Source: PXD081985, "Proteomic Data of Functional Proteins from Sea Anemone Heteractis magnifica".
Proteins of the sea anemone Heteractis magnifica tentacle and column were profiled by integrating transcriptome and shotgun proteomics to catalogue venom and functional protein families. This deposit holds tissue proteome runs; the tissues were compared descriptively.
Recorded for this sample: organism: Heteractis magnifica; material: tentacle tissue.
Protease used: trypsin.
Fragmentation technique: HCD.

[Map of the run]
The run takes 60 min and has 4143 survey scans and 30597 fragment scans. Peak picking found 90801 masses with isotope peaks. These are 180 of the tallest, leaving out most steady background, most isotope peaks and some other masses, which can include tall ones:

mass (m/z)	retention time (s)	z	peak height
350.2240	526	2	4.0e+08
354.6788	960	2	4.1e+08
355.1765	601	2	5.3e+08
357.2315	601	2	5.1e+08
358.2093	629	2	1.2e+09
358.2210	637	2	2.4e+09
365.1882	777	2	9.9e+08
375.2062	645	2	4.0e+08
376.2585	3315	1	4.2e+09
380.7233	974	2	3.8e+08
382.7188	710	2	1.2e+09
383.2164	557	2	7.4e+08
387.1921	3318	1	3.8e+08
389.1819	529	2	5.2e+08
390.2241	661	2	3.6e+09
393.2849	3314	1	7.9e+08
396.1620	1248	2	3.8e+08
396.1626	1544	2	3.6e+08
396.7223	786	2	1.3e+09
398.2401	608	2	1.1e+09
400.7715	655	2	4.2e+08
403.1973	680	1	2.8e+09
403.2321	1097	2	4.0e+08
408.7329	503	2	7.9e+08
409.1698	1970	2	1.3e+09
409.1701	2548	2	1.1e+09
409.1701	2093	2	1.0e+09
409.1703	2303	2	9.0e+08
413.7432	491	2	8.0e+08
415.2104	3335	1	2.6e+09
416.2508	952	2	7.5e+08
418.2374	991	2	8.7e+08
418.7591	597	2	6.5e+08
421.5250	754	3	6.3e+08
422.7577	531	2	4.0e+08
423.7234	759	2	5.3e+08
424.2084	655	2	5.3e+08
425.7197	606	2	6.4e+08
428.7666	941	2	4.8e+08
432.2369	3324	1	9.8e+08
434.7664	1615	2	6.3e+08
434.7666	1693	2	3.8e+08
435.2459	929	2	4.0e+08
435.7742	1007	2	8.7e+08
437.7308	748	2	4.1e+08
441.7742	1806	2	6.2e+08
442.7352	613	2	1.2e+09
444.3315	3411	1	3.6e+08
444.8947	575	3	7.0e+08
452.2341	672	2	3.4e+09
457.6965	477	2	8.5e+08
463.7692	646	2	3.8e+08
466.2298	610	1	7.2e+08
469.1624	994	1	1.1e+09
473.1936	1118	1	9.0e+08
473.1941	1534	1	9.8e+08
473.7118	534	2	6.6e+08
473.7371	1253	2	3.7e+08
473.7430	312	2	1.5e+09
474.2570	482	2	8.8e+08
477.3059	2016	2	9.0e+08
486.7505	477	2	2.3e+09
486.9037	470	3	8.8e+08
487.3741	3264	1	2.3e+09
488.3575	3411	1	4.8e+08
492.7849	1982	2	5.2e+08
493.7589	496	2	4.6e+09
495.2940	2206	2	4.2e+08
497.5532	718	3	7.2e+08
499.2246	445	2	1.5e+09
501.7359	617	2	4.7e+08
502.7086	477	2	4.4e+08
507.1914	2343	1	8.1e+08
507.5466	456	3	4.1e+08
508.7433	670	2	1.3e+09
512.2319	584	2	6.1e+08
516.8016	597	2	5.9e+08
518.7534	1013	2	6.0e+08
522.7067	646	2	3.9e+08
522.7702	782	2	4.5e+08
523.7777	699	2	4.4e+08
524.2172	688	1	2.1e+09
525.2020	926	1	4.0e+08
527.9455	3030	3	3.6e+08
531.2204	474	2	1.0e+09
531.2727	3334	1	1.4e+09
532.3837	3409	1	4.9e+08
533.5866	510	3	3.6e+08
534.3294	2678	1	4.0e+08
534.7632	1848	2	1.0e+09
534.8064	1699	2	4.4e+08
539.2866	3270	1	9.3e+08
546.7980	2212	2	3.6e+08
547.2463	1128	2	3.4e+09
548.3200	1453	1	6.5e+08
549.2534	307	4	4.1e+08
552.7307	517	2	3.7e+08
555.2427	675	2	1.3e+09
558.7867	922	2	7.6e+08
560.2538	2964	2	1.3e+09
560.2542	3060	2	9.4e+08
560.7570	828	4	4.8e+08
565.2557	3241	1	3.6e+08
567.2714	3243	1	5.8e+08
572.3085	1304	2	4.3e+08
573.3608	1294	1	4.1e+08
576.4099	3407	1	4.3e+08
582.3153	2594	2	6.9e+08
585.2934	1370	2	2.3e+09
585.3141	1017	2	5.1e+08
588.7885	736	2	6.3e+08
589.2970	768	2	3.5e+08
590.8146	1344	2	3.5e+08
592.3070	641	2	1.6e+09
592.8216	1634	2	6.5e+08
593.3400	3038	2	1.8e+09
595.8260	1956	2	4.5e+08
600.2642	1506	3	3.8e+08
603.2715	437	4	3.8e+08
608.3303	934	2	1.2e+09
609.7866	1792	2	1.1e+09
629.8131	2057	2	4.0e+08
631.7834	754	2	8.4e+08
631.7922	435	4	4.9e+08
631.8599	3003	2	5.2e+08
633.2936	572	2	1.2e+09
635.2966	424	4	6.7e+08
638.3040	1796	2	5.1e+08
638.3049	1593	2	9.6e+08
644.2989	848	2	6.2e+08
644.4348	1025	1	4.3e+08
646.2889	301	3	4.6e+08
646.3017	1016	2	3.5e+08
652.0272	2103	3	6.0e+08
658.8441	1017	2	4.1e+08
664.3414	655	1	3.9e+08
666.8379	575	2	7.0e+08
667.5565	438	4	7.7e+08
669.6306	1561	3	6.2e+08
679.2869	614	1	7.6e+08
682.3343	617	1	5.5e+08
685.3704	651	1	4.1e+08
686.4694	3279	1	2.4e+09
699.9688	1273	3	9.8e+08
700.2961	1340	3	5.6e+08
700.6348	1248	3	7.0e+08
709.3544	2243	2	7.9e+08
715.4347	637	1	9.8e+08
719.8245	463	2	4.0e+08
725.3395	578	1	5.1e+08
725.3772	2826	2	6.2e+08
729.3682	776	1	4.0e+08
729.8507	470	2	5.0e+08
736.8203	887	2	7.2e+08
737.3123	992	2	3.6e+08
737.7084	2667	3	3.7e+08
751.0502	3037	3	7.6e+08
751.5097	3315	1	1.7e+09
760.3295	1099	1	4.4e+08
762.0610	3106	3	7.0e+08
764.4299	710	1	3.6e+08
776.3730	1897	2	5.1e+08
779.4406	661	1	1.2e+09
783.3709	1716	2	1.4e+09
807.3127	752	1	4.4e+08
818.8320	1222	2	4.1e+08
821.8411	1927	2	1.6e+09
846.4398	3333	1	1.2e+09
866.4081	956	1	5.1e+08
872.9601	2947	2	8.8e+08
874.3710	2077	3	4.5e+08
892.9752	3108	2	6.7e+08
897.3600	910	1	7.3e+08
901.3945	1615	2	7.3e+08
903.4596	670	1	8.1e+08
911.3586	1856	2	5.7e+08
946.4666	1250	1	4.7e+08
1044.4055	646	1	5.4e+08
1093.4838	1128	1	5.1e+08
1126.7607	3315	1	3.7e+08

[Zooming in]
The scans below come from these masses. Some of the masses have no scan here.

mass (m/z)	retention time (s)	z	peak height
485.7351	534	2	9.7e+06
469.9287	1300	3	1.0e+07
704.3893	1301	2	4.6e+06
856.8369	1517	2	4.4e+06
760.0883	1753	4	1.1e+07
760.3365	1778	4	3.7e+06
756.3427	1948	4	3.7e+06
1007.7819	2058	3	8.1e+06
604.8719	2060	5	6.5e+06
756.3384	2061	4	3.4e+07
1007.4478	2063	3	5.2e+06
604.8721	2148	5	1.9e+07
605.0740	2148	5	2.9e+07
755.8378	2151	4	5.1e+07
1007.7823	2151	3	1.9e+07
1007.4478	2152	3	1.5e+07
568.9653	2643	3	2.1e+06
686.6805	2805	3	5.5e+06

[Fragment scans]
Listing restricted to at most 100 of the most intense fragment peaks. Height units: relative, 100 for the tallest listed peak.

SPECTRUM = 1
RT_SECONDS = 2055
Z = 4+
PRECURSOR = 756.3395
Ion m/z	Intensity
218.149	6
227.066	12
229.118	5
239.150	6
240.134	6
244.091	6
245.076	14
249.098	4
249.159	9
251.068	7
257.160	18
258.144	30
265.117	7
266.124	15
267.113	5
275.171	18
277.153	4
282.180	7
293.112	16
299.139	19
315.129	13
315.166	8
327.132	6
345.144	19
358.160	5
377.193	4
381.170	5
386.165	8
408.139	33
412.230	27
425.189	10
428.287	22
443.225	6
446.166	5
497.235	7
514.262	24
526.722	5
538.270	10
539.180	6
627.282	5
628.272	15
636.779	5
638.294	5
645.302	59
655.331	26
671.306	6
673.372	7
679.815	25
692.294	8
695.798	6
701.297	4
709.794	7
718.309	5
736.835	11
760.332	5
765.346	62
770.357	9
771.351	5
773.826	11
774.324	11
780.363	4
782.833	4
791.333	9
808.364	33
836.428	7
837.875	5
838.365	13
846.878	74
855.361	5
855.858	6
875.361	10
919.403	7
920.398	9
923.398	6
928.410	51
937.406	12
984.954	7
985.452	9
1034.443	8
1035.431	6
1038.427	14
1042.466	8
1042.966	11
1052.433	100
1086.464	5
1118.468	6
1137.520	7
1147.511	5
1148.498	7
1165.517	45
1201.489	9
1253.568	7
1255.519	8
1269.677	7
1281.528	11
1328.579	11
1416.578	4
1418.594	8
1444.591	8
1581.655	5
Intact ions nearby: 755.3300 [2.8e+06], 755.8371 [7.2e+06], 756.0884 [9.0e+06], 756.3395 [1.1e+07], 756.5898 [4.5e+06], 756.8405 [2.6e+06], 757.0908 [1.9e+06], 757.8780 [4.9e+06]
Peak identities: int ED-18 (227.07), int DL (229.12), int DQ (244.09), int ED (245.08), int LY-28 (249.16), y_2-18 (257.16), y_2-17 (258.14), int YE-28 (265.12), int HQ (266.12), y_2 (275.17), int LY (277.15), int YE (293.11), int YY-28 (299.14), int ADQ (315.13), b_3 (315.17), int YY (327.13), int EDL (358.16), int YRG (377.19), int ADQA (386.17), int YED (408.14), y_3 (412.23), b_4 (443.23), int DQAM (446.17), b_5-17 (497.24), b_5 (514.26), b_9(2+) (526.72), int MYED (539.18), b_6-17 (628.27), b_6 (645.30), y_5 (655.33), y_11-17(2+) (671.31), y_11(2+) (679.82), y_12(2+) (736.84), y_13(2+) (765.35), y_6 (770.36), b_7-17 (791.33), b_7 (808.36), y_14-18(2+) (837.88), y_14-17(2+) (838.37), y_14(2+) (846.88), b_8-18 (919.40), b_8-18 iso1 (920.40), y_15(2+) (928.41), b_8 (937.41), y_16(2+) (984.95), y_16(2+) iso1 (985.45), y_17(2+) (1042.47), y_17(2+) iso1 (1042.97), b_9 (1052.43), a_10 (1137.52), b_10-18 (1147.51), b_10-17 (1148.50), b_10 (1165.52), b_11 (1328.58)
Possible peptides:
* KADQAMYEDLYYGNPYRGDN[+0.9840]GWHQK isolated at M+2	0.90

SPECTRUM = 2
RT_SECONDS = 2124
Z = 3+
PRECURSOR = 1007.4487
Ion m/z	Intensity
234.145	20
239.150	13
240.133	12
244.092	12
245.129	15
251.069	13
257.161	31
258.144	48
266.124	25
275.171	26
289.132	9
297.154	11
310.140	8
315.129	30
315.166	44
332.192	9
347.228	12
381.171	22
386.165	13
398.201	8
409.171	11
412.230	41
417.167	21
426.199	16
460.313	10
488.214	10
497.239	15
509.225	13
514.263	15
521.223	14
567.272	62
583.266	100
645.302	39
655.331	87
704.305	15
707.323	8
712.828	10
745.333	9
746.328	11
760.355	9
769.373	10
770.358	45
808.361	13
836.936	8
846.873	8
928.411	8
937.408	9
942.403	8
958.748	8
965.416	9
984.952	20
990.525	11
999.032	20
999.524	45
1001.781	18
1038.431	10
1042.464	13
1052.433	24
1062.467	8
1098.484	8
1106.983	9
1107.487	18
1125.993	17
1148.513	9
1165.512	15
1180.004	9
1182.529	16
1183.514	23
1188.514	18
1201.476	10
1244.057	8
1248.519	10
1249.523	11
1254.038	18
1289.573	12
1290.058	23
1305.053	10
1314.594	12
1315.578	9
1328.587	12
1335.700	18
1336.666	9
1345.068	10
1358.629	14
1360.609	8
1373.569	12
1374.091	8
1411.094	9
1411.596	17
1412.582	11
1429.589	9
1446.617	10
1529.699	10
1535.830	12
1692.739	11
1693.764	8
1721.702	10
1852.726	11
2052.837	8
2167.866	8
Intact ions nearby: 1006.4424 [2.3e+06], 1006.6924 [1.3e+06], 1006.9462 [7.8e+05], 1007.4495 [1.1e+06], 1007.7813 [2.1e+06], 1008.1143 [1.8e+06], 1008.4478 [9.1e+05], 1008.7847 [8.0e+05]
Peak identities: int DQ (244.09), y_2-18 (257.16), y_2-17 (258.14), int HQ (266.12), y_2 (275.17), b_3-18 (297.15), int ADQ (315.13), b_3 (315.17), int ADQA (386.17), y_3 (412.23), b_4-17 (426.20), b_5-17 (497.24), int GWHQ (509.23), b_5 (514.26), int YEDL (521.22), b_10(2+) (583.27), b_6 (645.30), y_5 (655.33), b_12(2+) (746.33), y_6 (770.36), b_7 (808.36), y_14(2+) (846.87), y_15(2+) (928.41), b_8 (937.41), y_8 (942.40), y_16(2+) (984.95), parent-17(3+) (1001.78), y_17(2+) (1042.46), b_9 (1052.43), y_18-17(2+) (1098.48), y_18(2+) (1106.98), y_18(2+) iso1 (1107.49), b_19(2+) (1125.99), b_10 (1165.51), y_19-17(2+) (1180.00), b_20(2+) (1183.51), y_19(2+) (1188.51), y_20(2+) (1254.04), y_21(2+) (1289.57), b_22(2+) (1305.05), b_11 (1328.59), y_22-17(2+) (1345.07), y_11 (1358.63), b_23(2+) (1373.57), y_23(2+) (1411.09), y_23(2+) iso1 (1411.60), y_24(2+) (1446.62), y_13 (1529.70), y_14 (1692.74)
Possible peptides:
* KADQAMYEDLYYGNPYRGDN[+0.9840]GWHQK	0.99

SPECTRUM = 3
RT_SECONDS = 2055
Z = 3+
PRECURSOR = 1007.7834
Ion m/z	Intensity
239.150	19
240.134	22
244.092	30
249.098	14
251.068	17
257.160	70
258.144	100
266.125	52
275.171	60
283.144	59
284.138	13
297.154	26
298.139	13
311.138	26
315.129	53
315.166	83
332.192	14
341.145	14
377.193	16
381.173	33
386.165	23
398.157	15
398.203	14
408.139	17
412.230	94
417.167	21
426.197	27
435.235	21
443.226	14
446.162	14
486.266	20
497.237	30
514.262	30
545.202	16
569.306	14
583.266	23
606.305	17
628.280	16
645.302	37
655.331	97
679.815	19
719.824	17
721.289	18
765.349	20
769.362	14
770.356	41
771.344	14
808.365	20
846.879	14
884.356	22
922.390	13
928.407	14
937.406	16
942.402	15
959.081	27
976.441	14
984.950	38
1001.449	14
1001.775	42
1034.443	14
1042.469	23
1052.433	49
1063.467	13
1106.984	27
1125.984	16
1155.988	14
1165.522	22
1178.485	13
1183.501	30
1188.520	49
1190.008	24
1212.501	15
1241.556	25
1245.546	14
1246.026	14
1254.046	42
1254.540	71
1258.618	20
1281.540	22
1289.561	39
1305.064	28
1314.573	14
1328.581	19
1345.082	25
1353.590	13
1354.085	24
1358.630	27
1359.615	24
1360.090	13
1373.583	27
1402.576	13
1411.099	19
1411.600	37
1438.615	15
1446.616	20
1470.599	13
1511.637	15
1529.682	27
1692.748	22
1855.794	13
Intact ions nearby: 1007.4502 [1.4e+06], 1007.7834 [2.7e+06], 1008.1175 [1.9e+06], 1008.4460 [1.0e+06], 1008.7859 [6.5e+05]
Peak identities: int DQ (244.09), y_2-18 (257.16), y_2-17 (258.14), int HQ (266.13), y_2 (275.17), b_3-18 (297.15), b_3-17 (298.14), int ADQ (315.13), b_3 (315.17), int YRG (377.19), int ADQA (386.17), int YED (408.14), y_3 (412.23), b_4-17 (426.20), b_4 (443.23), a_5 (486.27), b_5-17 (497.24), b_5 (514.26), b_10(2+) (583.27), b_6-17 (628.28), b_6 (645.30), y_5 (655.33), y_11(2+) (679.82), y_13(2+) (765.35), y_6 (770.36), b_7 (808.37), y_14(2+) (846.88), y_15(2+) (928.41), b_8 (937.41), y_8 (942.40), y_16-17(2+) (976.44), y_16(2+) (984.95), parent-18(3+) (1001.45), parent-17(3+) (1001.78), y_17(2+) (1042.47), b_9 (1052.43), y_18(2+) (1106.98), b_19(2+) (1125.98), b_10 (1165.52), b_20(2+) (1183.50), y_19(2+) (1188.52), y_20(2+) (1254.05), y_20(2+) iso1 (1254.54), y_21(2+) (1289.56), b_22(2+) (1305.06), b_11 (1328.58), y_22-17(2+) (1345.08), y_22(2+) (1353.59), y_22(2+) iso1 (1354.09), y_11 (1358.63), b_23(2+) (1373.58), y_23-17(2+) (1402.58), y_23(2+) (1411.10), y_23(2+) iso1 (1411.60), y_24(2+) (1446.62), y_13 (1529.68), y_14 (1692.75), y_15 (1855.79)
Possible peptides:
* KADQAMYEDLYYGNPYRGDN[+0.9840]GWHQK isolated at M+1	0.90

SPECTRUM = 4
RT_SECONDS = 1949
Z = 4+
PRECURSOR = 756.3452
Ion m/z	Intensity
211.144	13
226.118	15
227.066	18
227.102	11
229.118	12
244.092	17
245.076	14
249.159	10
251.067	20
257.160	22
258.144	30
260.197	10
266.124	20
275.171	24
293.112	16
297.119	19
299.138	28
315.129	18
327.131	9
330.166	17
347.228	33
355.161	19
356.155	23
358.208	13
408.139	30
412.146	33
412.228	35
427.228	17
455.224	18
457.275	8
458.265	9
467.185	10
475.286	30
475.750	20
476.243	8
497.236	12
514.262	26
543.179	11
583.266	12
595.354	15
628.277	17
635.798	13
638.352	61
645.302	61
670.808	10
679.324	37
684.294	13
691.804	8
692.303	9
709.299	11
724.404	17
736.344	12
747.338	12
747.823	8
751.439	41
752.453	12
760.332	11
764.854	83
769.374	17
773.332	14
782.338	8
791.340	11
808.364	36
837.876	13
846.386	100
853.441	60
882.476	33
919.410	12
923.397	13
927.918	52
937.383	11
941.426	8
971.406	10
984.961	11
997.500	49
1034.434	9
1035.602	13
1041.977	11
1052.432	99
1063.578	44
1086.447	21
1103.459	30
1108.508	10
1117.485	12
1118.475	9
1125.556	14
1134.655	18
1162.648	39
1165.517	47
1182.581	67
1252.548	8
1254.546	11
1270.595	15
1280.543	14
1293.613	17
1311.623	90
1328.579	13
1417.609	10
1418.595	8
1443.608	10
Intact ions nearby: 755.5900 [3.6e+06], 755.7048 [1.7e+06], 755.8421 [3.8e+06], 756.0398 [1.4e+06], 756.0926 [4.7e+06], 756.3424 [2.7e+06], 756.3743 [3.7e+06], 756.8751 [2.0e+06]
Peak identities: y_2-18 (257.16), y_2-17 (258.14), y_2 (275.17), int ADQ (315.13), int YED (408.14), y_3 (412.23), b_5-17 (497.24), b_5 (514.26), b_10(2+) (583.27), b_6-17 (628.28), b_6 (645.30), y_11-17(2+) (670.81), y_11(2+) (679.32), y_12(2+) (736.34), y_13(2+) (764.85), y_6 (769.37), b_7-17 (791.34), b_7 (808.36), y_14-17(2+) (837.88), y_14(2+) (846.39), y_15(2+) (927.92), y_8 (941.43), y_17(2+) (1041.98), b_9 (1052.43), b_19-17(2+) (1117.49), b_10 (1165.52), y_21-17(2+) (1280.54), b_11 (1328.58)
Possible peptides:
* KADQAMYEDLYYGNPYRGDNGWHQK isolated at M+3	0.99

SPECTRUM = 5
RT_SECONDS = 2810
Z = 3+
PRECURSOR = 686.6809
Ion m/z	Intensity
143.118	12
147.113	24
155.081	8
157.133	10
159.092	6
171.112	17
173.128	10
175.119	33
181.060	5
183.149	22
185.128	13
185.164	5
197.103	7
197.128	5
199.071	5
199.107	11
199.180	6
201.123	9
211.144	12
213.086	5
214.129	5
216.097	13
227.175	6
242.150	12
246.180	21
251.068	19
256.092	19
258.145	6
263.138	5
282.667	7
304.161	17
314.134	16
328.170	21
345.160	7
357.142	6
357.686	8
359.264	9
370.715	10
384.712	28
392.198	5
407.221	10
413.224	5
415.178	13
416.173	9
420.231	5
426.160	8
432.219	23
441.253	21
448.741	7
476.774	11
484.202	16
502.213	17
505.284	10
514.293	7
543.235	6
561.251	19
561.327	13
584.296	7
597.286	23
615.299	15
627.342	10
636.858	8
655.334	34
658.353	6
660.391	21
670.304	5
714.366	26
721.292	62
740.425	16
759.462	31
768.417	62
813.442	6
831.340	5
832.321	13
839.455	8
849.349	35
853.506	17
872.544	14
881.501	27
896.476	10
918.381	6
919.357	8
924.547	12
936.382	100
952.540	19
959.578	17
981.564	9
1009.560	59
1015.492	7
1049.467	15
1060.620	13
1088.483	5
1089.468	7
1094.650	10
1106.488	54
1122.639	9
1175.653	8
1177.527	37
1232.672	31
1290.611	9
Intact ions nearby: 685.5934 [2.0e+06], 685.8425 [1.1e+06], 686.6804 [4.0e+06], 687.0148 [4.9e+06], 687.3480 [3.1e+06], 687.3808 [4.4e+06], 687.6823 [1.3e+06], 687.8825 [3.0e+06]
Peak identities: nothing assigned
Possible peptides: no peptide assigned

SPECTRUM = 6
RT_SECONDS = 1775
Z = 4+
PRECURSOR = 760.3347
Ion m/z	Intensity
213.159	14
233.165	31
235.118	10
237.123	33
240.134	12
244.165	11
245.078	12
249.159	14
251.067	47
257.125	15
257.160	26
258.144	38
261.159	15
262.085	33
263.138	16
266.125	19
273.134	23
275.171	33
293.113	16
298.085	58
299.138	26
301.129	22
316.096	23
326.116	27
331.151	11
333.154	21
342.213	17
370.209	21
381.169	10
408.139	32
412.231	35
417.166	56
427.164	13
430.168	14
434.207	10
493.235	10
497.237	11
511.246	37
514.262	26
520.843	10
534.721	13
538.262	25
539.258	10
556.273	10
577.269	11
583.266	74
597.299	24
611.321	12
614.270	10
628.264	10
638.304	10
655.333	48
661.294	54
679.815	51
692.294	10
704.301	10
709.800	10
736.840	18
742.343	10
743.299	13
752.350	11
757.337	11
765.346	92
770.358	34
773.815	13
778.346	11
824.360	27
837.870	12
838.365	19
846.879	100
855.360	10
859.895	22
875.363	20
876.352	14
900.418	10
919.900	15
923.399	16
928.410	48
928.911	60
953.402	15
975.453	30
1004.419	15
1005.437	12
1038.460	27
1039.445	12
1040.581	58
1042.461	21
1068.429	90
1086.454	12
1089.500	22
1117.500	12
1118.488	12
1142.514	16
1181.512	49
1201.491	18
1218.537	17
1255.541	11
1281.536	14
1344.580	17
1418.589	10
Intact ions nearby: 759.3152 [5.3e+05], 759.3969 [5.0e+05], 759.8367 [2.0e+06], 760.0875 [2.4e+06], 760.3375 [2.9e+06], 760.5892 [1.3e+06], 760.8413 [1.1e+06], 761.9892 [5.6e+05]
Peak identities: y_2-18 (257.16), y_2-17 (258.14), y_2 (275.17), b_6(2+) (331.15), int GWH (381.17), int YED (408.14), y_3 (412.23), b_5-17 (497.24), b_5 (514.26), b_9(2+) (534.72), b_6-64 (597.30), y_5-17 (638.30), y_5 (655.33), b_6 (661.29), y_11(2+) (679.82), int PYRGDN[+0.9840] (704.30), y_12(2+) (736.84), y_13(2+) (765.35), y_6 (770.36), b_7 (824.36), y_14-18(2+) (837.87), y_14-17(2+) (838.37), y_14(2+) (846.88), y_15-17(2+) (919.90), y_15(2+) (928.41), y_15(2+) iso1 (928.91), b_8 (953.40), b_17-17(2+) (1039.45), y_17(2+) (1042.46), b_9 (1068.43), b_10 (1181.51), b_11 (1344.58)
Possible peptides:
* KADQAM[+15.9949]YEDLYYGNPYRGDN[+0.9840]GWHQK isolated at M+2	0.90

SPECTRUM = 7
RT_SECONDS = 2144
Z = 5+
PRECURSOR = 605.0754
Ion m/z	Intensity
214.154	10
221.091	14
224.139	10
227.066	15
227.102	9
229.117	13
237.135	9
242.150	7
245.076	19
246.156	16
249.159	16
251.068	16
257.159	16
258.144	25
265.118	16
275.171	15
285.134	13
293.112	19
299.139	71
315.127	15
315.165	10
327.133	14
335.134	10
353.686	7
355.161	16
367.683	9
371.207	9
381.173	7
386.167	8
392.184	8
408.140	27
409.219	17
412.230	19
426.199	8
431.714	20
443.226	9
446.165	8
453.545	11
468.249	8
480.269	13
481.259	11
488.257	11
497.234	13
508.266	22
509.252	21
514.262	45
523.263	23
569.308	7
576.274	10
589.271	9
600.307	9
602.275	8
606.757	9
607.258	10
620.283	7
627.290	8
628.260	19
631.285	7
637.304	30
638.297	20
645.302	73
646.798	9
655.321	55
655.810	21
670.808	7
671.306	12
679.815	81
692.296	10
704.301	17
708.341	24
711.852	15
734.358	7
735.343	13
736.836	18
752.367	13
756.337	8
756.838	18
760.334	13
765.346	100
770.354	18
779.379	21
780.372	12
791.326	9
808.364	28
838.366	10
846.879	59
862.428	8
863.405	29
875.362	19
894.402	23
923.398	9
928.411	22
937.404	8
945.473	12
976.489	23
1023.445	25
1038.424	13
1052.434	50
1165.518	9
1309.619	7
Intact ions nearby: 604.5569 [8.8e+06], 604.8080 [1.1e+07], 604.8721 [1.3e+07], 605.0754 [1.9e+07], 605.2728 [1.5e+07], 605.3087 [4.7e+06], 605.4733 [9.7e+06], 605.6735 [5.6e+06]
Peak identities: int YG (221.09), int ED-18 (227.07), int DL (229.12), int ED (245.08), y_2-18 (257.16), y_2-17 (258.14), int YE-28 (265.12), y_2 (275.17), int YE (293.11), int YY-28 (299.14), int ADQ (315.13), b_3 (315.17), int YY (327.13), int YGN (335.13), int ADQA (386.17), int DLY (392.18), int YED (408.14), y_3 (412.23), b_4-17 (426.20), b_4 (443.23), y_11(3+) (453.55), b_5-17 (497.23), b_5 (514.26), int PYRGD (589.27), b_6-18 (627.29), y_10(2+) (631.29), b_6 (645.30), y_11-18(2+) (670.81), y_11-17(2+) (671.31), y_11(2+) (679.82), int PYRGDN[+0.9840] (704.30), y_12(2+) (736.84), y_13-18(2+) (756.34), y_13-17(2+) (756.84), y_13(2+) (765.35), y_6 (770.35), a_7 (780.37), b_7 (808.36), y_14-17(2+) (838.37), y_14(2+) (846.88), y_15(2+) (928.41), b_8 (937.40), b_9 (1052.43), b_10 (1165.52)
Possible peptides:
* KADQAMYEDLYYGNPYRGDN[+0.9840]GWHQK isolated at M+1	0.90

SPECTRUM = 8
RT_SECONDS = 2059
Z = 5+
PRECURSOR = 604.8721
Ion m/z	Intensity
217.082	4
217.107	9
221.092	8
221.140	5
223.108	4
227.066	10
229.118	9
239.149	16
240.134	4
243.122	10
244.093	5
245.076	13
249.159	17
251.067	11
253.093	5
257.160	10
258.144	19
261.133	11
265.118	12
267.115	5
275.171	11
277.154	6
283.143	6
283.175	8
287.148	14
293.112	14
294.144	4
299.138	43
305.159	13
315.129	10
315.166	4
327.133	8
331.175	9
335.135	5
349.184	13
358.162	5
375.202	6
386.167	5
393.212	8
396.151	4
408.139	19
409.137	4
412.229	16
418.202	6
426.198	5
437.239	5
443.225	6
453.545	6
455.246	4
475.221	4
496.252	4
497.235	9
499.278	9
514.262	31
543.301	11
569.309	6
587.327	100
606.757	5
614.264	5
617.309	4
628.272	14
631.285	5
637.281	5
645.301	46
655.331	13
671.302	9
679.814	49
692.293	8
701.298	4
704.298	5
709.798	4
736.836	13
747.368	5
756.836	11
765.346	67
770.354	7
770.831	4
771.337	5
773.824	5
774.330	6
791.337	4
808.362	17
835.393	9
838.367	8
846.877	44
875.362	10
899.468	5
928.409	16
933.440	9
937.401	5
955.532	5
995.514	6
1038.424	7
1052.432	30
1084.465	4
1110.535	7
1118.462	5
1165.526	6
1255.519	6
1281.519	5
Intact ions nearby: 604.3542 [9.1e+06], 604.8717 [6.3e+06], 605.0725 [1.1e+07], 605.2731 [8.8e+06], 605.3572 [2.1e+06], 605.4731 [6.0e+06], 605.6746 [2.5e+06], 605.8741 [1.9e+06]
The same neutral mass as scan 2, in a different charge state. The peaks in common include scan 2's b_9, b_10, y_2, y_3, y_5, y_6, y_14(2+) and y_15(2+).
Peak identities: int ED-28 (217.08), int YG (221.09), int ED-18 (227.07), int DL (229.12), int DQ (244.09), int ED (245.08), int LY-28 (249.16), y_2-18 (257.16), y_2-17 (258.14), int YE-28 (265.12), y_2 (275.17), int LY (277.15), int YE (293.11), int YY-28 (299.14), int ADQ (315.13), b_3 (315.17), int YY (327.13), int YGN (335.14), int EDL (358.16), int ADQA (386.17), int YED (408.14), y_3 (412.23), b_4-17 (426.20), b_4 (443.23), y_11(3+) (453.55), b_5-18 (496.25), b_5-17 (497.24), b_5 (514.26), a_6 (617.31), b_6-17 (628.27), y_10(2+) (631.29), b_6 (645.30), y_5 (655.33), y_11-17(2+) (671.30), y_11(2+) (679.81), int PYRGDN[+0.9840] (704.30), y_12(2+) (736.84), y_13-17(2+) (756.84), y_13(2+) (765.35), y_6 (770.35), b_7-17 (791.34), b_7 (808.36), y_14-17(2+) (838.37), y_14(2+) (846.88), y_15(2+) (928.41), b_8 (937.40), b_9 (1052.43), b_10 (1165.53)
Possible peptides:
* KADQAMYEDLYYGNPYRGDN[+0.9840]GWHQK	0.98

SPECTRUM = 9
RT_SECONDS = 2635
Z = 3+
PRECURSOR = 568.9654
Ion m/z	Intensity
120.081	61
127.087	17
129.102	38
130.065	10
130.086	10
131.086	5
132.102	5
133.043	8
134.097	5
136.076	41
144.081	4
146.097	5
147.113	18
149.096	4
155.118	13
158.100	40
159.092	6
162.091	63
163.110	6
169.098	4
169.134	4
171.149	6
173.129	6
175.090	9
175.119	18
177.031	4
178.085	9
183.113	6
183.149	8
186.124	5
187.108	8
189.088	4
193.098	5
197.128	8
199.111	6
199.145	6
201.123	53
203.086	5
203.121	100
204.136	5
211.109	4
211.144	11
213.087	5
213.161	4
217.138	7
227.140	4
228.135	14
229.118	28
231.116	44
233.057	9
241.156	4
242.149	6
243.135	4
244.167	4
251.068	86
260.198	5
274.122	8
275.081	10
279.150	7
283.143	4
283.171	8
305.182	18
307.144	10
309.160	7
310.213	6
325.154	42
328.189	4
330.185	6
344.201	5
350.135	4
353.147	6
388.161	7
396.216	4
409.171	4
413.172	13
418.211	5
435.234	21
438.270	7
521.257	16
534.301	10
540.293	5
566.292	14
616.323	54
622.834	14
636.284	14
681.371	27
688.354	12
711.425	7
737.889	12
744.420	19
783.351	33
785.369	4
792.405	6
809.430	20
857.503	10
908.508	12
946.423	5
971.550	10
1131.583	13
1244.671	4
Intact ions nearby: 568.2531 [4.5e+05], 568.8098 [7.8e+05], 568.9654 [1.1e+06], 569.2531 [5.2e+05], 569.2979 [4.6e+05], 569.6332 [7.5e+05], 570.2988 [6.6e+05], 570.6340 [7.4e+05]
Peak identities: immonium C(cam) (133.04), y_1 (175.12), a_2 (203.12), b_2 (231.12), b_3 (330.19), int VML (344.20), y_9(2+) (566.29), y_5 (616.32), y_10(2+) (622.83), y_11(2+) (688.35), y_12(2+) (737.89), y_6 (744.42), y_7 (857.50), y_8 (971.55), y_9 (1131.58), y_10 (1244.67)
Possible peptides:
* MVVMLC[+57.0215]NLKPVNMR	0.99

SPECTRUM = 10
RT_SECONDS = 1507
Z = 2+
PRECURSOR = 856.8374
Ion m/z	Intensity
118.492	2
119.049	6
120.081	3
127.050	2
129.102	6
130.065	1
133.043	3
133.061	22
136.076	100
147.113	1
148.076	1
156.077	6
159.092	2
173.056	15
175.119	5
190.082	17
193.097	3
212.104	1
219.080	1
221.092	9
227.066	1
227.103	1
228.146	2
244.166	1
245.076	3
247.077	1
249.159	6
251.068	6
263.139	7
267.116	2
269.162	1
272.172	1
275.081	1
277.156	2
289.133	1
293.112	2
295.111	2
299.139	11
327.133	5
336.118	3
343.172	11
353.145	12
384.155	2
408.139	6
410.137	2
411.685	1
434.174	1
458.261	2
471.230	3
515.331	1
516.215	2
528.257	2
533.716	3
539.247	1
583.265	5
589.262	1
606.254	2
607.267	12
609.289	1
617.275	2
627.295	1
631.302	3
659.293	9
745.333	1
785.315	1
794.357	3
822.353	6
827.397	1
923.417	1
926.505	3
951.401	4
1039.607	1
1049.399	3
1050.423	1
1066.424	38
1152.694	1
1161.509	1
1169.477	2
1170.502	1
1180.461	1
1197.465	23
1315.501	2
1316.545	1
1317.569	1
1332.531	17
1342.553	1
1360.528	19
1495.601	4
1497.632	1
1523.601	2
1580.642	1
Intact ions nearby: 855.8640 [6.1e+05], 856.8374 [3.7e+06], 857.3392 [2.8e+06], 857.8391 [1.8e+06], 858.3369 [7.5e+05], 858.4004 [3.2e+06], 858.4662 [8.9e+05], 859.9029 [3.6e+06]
Peak identities: y_1 (133.06), immonium Y (136.08), y_2-17 (173.06), y_2 (190.08), int YG-28 (193.10), int DM-28 (219.08), int YG (221.09), int ED-18 (227.07), b_2 (228.15), int ED (245.08), int DM (247.08), int MY-28 (267.12), int YE (293.11), int MY (295.11), int YY-28 (299.14), int YY (327.13), y_3-17 (336.12), b_3 (343.17), y_3 (353.15), int YYG (384.16), int YED (408.14), int DMY (410.14), b_7(2+) (411.69), b_4 (471.23), b_5 (528.26), b_9(2+) (533.72), a_6 (631.30), b_6 (659.29), a_7 (794.36), b_7 (822.35), b_8 (951.40), b_9-17 (1049.40), b_9 (1066.42), a_10 (1169.48), b_10 (1197.47), a_11 (1332.53), b_11 (1360.53), a_12 (1495.60), b_12 (1523.60)
Possible peptides:
* RADQGMYEDMYYGN	0.99

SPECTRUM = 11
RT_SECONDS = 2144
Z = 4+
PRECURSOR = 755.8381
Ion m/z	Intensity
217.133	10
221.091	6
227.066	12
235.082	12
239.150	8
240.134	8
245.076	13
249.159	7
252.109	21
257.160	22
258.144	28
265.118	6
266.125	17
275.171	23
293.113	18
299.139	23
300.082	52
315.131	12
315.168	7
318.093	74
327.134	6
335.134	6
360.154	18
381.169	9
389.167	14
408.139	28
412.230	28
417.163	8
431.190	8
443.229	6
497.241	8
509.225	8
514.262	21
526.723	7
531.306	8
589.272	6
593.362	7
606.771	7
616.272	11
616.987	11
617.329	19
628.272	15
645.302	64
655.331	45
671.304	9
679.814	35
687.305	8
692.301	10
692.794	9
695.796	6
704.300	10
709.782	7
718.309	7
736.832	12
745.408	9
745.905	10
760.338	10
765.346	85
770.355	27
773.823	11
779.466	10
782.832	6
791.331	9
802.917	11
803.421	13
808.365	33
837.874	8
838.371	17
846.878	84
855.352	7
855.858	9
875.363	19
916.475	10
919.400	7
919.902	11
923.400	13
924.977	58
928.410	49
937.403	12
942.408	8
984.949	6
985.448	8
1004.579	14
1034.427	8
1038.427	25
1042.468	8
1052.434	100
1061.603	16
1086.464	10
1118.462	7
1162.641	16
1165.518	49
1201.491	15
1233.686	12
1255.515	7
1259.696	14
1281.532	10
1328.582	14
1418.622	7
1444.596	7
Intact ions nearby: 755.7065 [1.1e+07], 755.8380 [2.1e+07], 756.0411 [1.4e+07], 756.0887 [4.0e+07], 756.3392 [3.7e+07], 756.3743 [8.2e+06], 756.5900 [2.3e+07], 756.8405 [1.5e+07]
The same neutral mass as scan 8, in a different charge state. Shared peaks include that scan's y_3, y_5, y_6, y_11(2+), y_12(2+), y_13(2+), y_14(2+) and y_15(2+).
Peak identities: int YG (221.09), int ED-18 (227.07), int ED (245.08), y_2-18 (257.16), y_2-17 (258.14), int YE-28 (265.12), int HQ (266.13), y_2 (275.17), int YE (293.11), int YY-28 (299.14), int ADQ (315.13), b_3 (315.17), int YY (327.13), int YGN (335.13), int GWH (381.17), int YED (408.14), y_3 (412.23), b_4 (443.23), int LYYG (497.24), int GWHQ (509.23), b_5 (514.26), b_9(2+) (526.72), int PYRGD (589.27), b_6-17 (628.27), b_6 (645.30), y_5 (655.33), y_11-17(2+) (671.30), y_11(2+) (679.81), int PYRGDN[+0.9840] (704.30), y_12(2+) (736.83), y_13(2+) (765.35), y_6 (770.36), b_7-17 (791.33), b_7 (808.37), y_14-18(2+) (837.87), y_14-17(2+) (838.37), y_14(2+) (846.88), b_8-18 (919.40), y_15-17(2+) (919.90), y_15(2+) (928.41), b_8 (937.40), y_8 (942.41), y_16(2+) (984.95), y_16(2+) iso1 (985.45), b_9-18 (1034.43), y_17(2+) (1042.47), b_9 (1052.43), b_10 (1165.52), b_11 (1328.58)
Possible peptides:
* KADQAMYEDLYYGNPYRGDN[+0.9840]GWHQK	0.99

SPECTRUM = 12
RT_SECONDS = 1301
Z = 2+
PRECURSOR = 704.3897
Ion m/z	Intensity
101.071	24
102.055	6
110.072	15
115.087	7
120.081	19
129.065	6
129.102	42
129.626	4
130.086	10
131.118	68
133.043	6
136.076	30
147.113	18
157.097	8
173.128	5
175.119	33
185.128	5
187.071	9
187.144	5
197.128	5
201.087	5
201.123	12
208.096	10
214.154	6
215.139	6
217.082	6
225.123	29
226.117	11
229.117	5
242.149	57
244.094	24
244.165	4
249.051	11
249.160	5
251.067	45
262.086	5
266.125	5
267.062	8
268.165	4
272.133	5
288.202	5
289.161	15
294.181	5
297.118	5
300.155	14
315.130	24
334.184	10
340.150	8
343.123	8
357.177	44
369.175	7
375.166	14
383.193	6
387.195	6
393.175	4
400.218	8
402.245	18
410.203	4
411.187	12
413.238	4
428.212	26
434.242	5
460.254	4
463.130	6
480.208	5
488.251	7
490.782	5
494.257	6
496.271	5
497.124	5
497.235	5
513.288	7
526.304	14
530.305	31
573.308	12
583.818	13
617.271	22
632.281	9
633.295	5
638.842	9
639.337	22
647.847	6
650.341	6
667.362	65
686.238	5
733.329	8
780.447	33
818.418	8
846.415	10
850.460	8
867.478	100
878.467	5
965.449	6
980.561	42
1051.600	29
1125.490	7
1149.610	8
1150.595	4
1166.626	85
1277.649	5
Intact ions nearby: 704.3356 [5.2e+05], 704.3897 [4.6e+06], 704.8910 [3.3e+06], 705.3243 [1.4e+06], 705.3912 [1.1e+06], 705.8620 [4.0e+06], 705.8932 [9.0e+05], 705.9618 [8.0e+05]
Peak identities: immonium Q (101.07), immonium H (110.07), int LS-28 (173.13), y_1 (175.12), int AL (185.13), int DA (187.07), int LS (201.12), a_2 (214.15), b_2-17 (225.12), b_2 (242.15), int QD (244.09), int HQ (266.13), y_2-17 (272.13), y_2 (289.16), int DAL (300.16), int QDA (315.13), b_3-17 (340.15), b_3 (357.18), a_4 (400.22), y_3 (402.25), b_4-18 (410.20), b_4-17 (411.19), b_4 (428.21), y_7(2+) (434.24), y_8(2+) (490.78), y_9(2+) (526.30), y_4 (530.31), y_10(2+) (583.82), y_11-18(2+) (638.84), y_11-17(2+) (639.34), y_11(2+) (647.85), y_5-17 (650.34), y_5 (667.36), y_6 (780.45), y_7-17 (850.46), y_7 (867.48), b_8 (878.47), y_8 (980.56), y_9 (1051.60), y_10-17 (1149.61), y_10 (1166.63), y_11-17 (1277.65)
Possible peptides:
* LQDALSLHQLNR	0.99

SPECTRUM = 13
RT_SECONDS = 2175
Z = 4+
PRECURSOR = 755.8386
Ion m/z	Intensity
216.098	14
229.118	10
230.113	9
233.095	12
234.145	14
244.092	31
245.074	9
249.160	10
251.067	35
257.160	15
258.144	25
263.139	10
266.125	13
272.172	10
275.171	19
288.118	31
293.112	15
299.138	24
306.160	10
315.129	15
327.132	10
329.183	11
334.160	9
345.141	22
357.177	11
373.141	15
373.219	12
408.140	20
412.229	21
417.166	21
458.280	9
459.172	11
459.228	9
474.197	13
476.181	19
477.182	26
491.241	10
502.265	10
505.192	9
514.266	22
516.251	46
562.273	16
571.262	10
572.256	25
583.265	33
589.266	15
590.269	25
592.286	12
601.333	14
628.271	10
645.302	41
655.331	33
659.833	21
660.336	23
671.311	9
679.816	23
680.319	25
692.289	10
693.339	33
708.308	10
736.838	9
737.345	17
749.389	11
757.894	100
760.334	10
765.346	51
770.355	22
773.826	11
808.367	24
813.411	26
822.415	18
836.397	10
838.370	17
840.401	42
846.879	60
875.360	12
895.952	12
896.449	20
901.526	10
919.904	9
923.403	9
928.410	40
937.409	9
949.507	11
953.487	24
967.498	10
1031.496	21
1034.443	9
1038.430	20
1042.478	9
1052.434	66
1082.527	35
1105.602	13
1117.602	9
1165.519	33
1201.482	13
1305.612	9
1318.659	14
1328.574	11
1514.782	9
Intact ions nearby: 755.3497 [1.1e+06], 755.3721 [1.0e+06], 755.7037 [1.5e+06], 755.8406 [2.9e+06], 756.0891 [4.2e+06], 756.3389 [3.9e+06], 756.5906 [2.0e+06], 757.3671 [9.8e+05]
Same neutral mass as scan 2, at another charge. Recurring here: that scan's b_10(2+), b_11, y_2, y_3, y_5, y_6, y_14(2+) and y_15(2+).
Peak identities: y_2-18 (257.16), y_2-17 (258.14), y_2 (275.17), int ADQ (315.13), int YED (408.14), y_3 (412.23), b_5 (514.27), b_10(2+) (583.27), b_6-17 (628.27), b_6 (645.30), y_5 (655.33), y_11(2+) (679.82), y_11(2+) iso1 (680.32), y_12(2+) (736.84), y_13(2+) (765.35), y_6 (770.36), b_7 (808.37), y_14-17(2+) (838.37), y_14(2+) (846.88), y_15-17(2+) (919.90), y_15(2+) (928.41), b_8 (937.41), b_9 (1052.43), b_10 (1165.52), b_11 (1328.57)
Possible peptides:
* KADQAMYEDLYYGNPYRGDN[+0.9840]GWHQK	0.98

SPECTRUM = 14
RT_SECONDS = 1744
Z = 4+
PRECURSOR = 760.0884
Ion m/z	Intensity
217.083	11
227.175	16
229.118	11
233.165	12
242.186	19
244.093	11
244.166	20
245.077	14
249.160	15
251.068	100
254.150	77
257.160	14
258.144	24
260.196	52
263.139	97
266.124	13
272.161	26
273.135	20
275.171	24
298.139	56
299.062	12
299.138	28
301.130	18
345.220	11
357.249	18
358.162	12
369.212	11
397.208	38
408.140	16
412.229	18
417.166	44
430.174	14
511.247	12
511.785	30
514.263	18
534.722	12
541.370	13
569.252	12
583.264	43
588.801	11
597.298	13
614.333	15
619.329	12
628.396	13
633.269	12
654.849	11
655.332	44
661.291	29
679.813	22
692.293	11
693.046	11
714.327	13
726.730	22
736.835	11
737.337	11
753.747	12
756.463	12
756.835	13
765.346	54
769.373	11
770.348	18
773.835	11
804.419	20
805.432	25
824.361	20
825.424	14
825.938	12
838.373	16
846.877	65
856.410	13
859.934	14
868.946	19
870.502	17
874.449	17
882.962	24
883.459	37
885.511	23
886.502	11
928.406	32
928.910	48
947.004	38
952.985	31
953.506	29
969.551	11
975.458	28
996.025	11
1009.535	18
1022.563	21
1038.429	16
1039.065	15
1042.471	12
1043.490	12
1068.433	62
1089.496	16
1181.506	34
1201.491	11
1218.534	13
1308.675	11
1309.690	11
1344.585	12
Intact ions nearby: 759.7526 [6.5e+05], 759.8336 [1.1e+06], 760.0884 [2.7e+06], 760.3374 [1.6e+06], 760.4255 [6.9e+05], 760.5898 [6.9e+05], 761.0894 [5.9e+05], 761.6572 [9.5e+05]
Peak identities: y_2-18 (257.16), y_2-17 (258.14), y_2 (275.17), b_3-17 (298.14), int EDL (358.16), int YED (408.14), y_3 (412.23), b_5 (514.26), b_9(2+) (534.72), b_6-64 (597.30), y_5 (655.33), b_6 (661.29), y_11(2+) (679.81), y_12(2+) (736.84), y_12(2+) iso1 (737.34), y_13-17(2+) (756.84), y_13(2+) (765.35), y_6 (770.35), b_13-18(2+) (773.84), b_7 (824.36), y_14-17(2+) (838.37), y_14(2+) (846.88), y_15(2+) (928.41), y_15(2+) iso1 (928.91), y_17(2+) (1042.47), b_9 (1068.43), b_10 (1181.51), b_11 (1344.59)
Possible peptides:
* KADQAM[+15.9949]YEDLYYGNPYRGDN[+0.9840]GWHQK isolated at M+1	0.90

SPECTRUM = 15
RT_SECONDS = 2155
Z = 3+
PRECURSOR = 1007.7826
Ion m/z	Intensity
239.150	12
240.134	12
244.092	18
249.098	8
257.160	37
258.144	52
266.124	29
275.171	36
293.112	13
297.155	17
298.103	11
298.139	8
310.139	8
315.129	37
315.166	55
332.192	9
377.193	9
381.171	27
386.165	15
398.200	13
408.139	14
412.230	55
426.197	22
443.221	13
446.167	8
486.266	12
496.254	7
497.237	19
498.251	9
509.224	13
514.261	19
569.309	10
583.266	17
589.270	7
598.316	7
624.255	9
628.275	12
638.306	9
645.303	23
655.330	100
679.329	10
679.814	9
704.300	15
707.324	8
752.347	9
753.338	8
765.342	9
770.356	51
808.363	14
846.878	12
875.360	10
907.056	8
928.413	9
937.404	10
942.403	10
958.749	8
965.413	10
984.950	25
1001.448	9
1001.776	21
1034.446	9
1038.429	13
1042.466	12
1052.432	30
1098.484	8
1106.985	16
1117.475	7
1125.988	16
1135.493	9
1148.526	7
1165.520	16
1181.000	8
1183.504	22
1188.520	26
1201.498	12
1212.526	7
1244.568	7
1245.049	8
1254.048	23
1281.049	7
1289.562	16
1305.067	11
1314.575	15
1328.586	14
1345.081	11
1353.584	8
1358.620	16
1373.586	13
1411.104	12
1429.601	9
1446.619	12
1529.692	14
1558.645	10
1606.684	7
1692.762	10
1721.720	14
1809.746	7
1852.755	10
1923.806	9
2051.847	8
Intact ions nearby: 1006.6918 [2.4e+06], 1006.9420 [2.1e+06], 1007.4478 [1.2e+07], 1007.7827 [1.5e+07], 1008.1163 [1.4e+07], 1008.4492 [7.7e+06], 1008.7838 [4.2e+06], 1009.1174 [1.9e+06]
Peak identities: int DQ (244.09), y_2-18 (257.16), y_2-17 (258.14), int HQ (266.12), y_2 (275.17), int YE (293.11), b_3-18 (297.16), b_3-17 (298.14), int ADQ (315.13), b_3 (315.17), int YRG (377.19), int ADQA (386.17), int YED (408.14), y_3 (412.23), b_4-17 (426.20), b_4 (443.22), int DQAM (446.17), a_5 (486.27), b_5-18 (496.25), b_5-17 (497.24), int GWHQ (509.22), b_5 (514.26), b_10(2+) (583.27), int PYRGD (589.27), y_4 (598.32), b_6-17 (628.28), y_5-17 (638.31), b_6 (645.30), y_5 (655.33), y_11(2+) (679.81), int PYRGDN[+0.9840] (704.30), y_6-17 (753.34), y_13(2+) (765.34), y_6 (770.36), b_7 (808.36), y_14(2+) (846.88), y_15(2+) (928.41), b_8 (937.40), y_8 (942.40), y_16(2+) (984.95), parent-18(3+) (1001.45), parent-17(3+) (1001.78), y_17(2+) (1042.47), b_9 (1052.43), y_18-17(2+) (1098.48), y_18(2+) (1106.99), b_19-17(2+) (1117.48), b_19(2+) (1125.99), b_10 (1165.52), b_20(2+) (1183.50), y_19(2+) (1188.52), y_20(2+) (1254.05), y_21-17(2+) (1281.05), y_21(2+) (1289.56), b_22(2+) (1305.07), b_11 (1328.59), y_22-17(2+) (1345.08), y_22(2+) (1353.58), y_11 (1358.62), b_23(2+) (1373.59), y_23(2+) (1411.10), y_24(2+) (1446.62), y_13 (1529.69), y_14 (1692.76)
Possible peptides:
* KADQAMYEDLYYGNPYRGDN[+0.9840]GWHQK isolated at M+1	0.90

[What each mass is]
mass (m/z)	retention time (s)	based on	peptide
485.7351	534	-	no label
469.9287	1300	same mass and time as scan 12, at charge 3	LQDALSLHQLNR
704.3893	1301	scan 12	LQDALSLHQLNR
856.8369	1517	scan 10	RADQGMYEDMYYGN
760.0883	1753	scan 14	KADQAM[+15.9949]YEDLYYGNPYRGDN[+0.9840]GWHQK isolated at M+1
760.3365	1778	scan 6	KADQAM[+15.9949]YEDLYYGNPYRGDN[+0.9840]GWHQK isolated at M+2
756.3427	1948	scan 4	KADQAMYEDLYYGNPYRGDNGWHQK isolated at M+3
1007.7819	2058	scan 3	KADQAMYEDLYYGNPYRGDN[+0.9840]GWHQK isolated at M+1
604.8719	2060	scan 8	KADQAMYEDLYYGNPYRGDN[+0.9840]GWHQK
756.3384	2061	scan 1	KADQAMYEDLYYGNPYRGDN[+0.9840]GWHQK isolated at M+2
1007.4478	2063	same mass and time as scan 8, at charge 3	KADQAMYEDLYYGNPYRGDN[+0.9840]GWHQK
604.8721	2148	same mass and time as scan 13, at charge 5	KADQAMYEDLYYGNPYRGDN[+0.9840]GWHQK
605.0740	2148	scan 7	KADQAMYEDLYYGNPYRGDN[+0.9840]GWHQK isolated at M+1
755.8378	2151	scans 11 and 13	KADQAMYEDLYYGNPYRGDN[+0.9840]GWHQK
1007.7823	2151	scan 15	KADQAMYEDLYYGNPYRGDN[+0.9840]GWHQK isolated at M+1
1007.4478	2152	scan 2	KADQAMYEDLYYGNPYRGDN[+0.9840]GWHQK
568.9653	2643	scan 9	MVVMLC[+57.0215]NLKPVNMR
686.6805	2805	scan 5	no label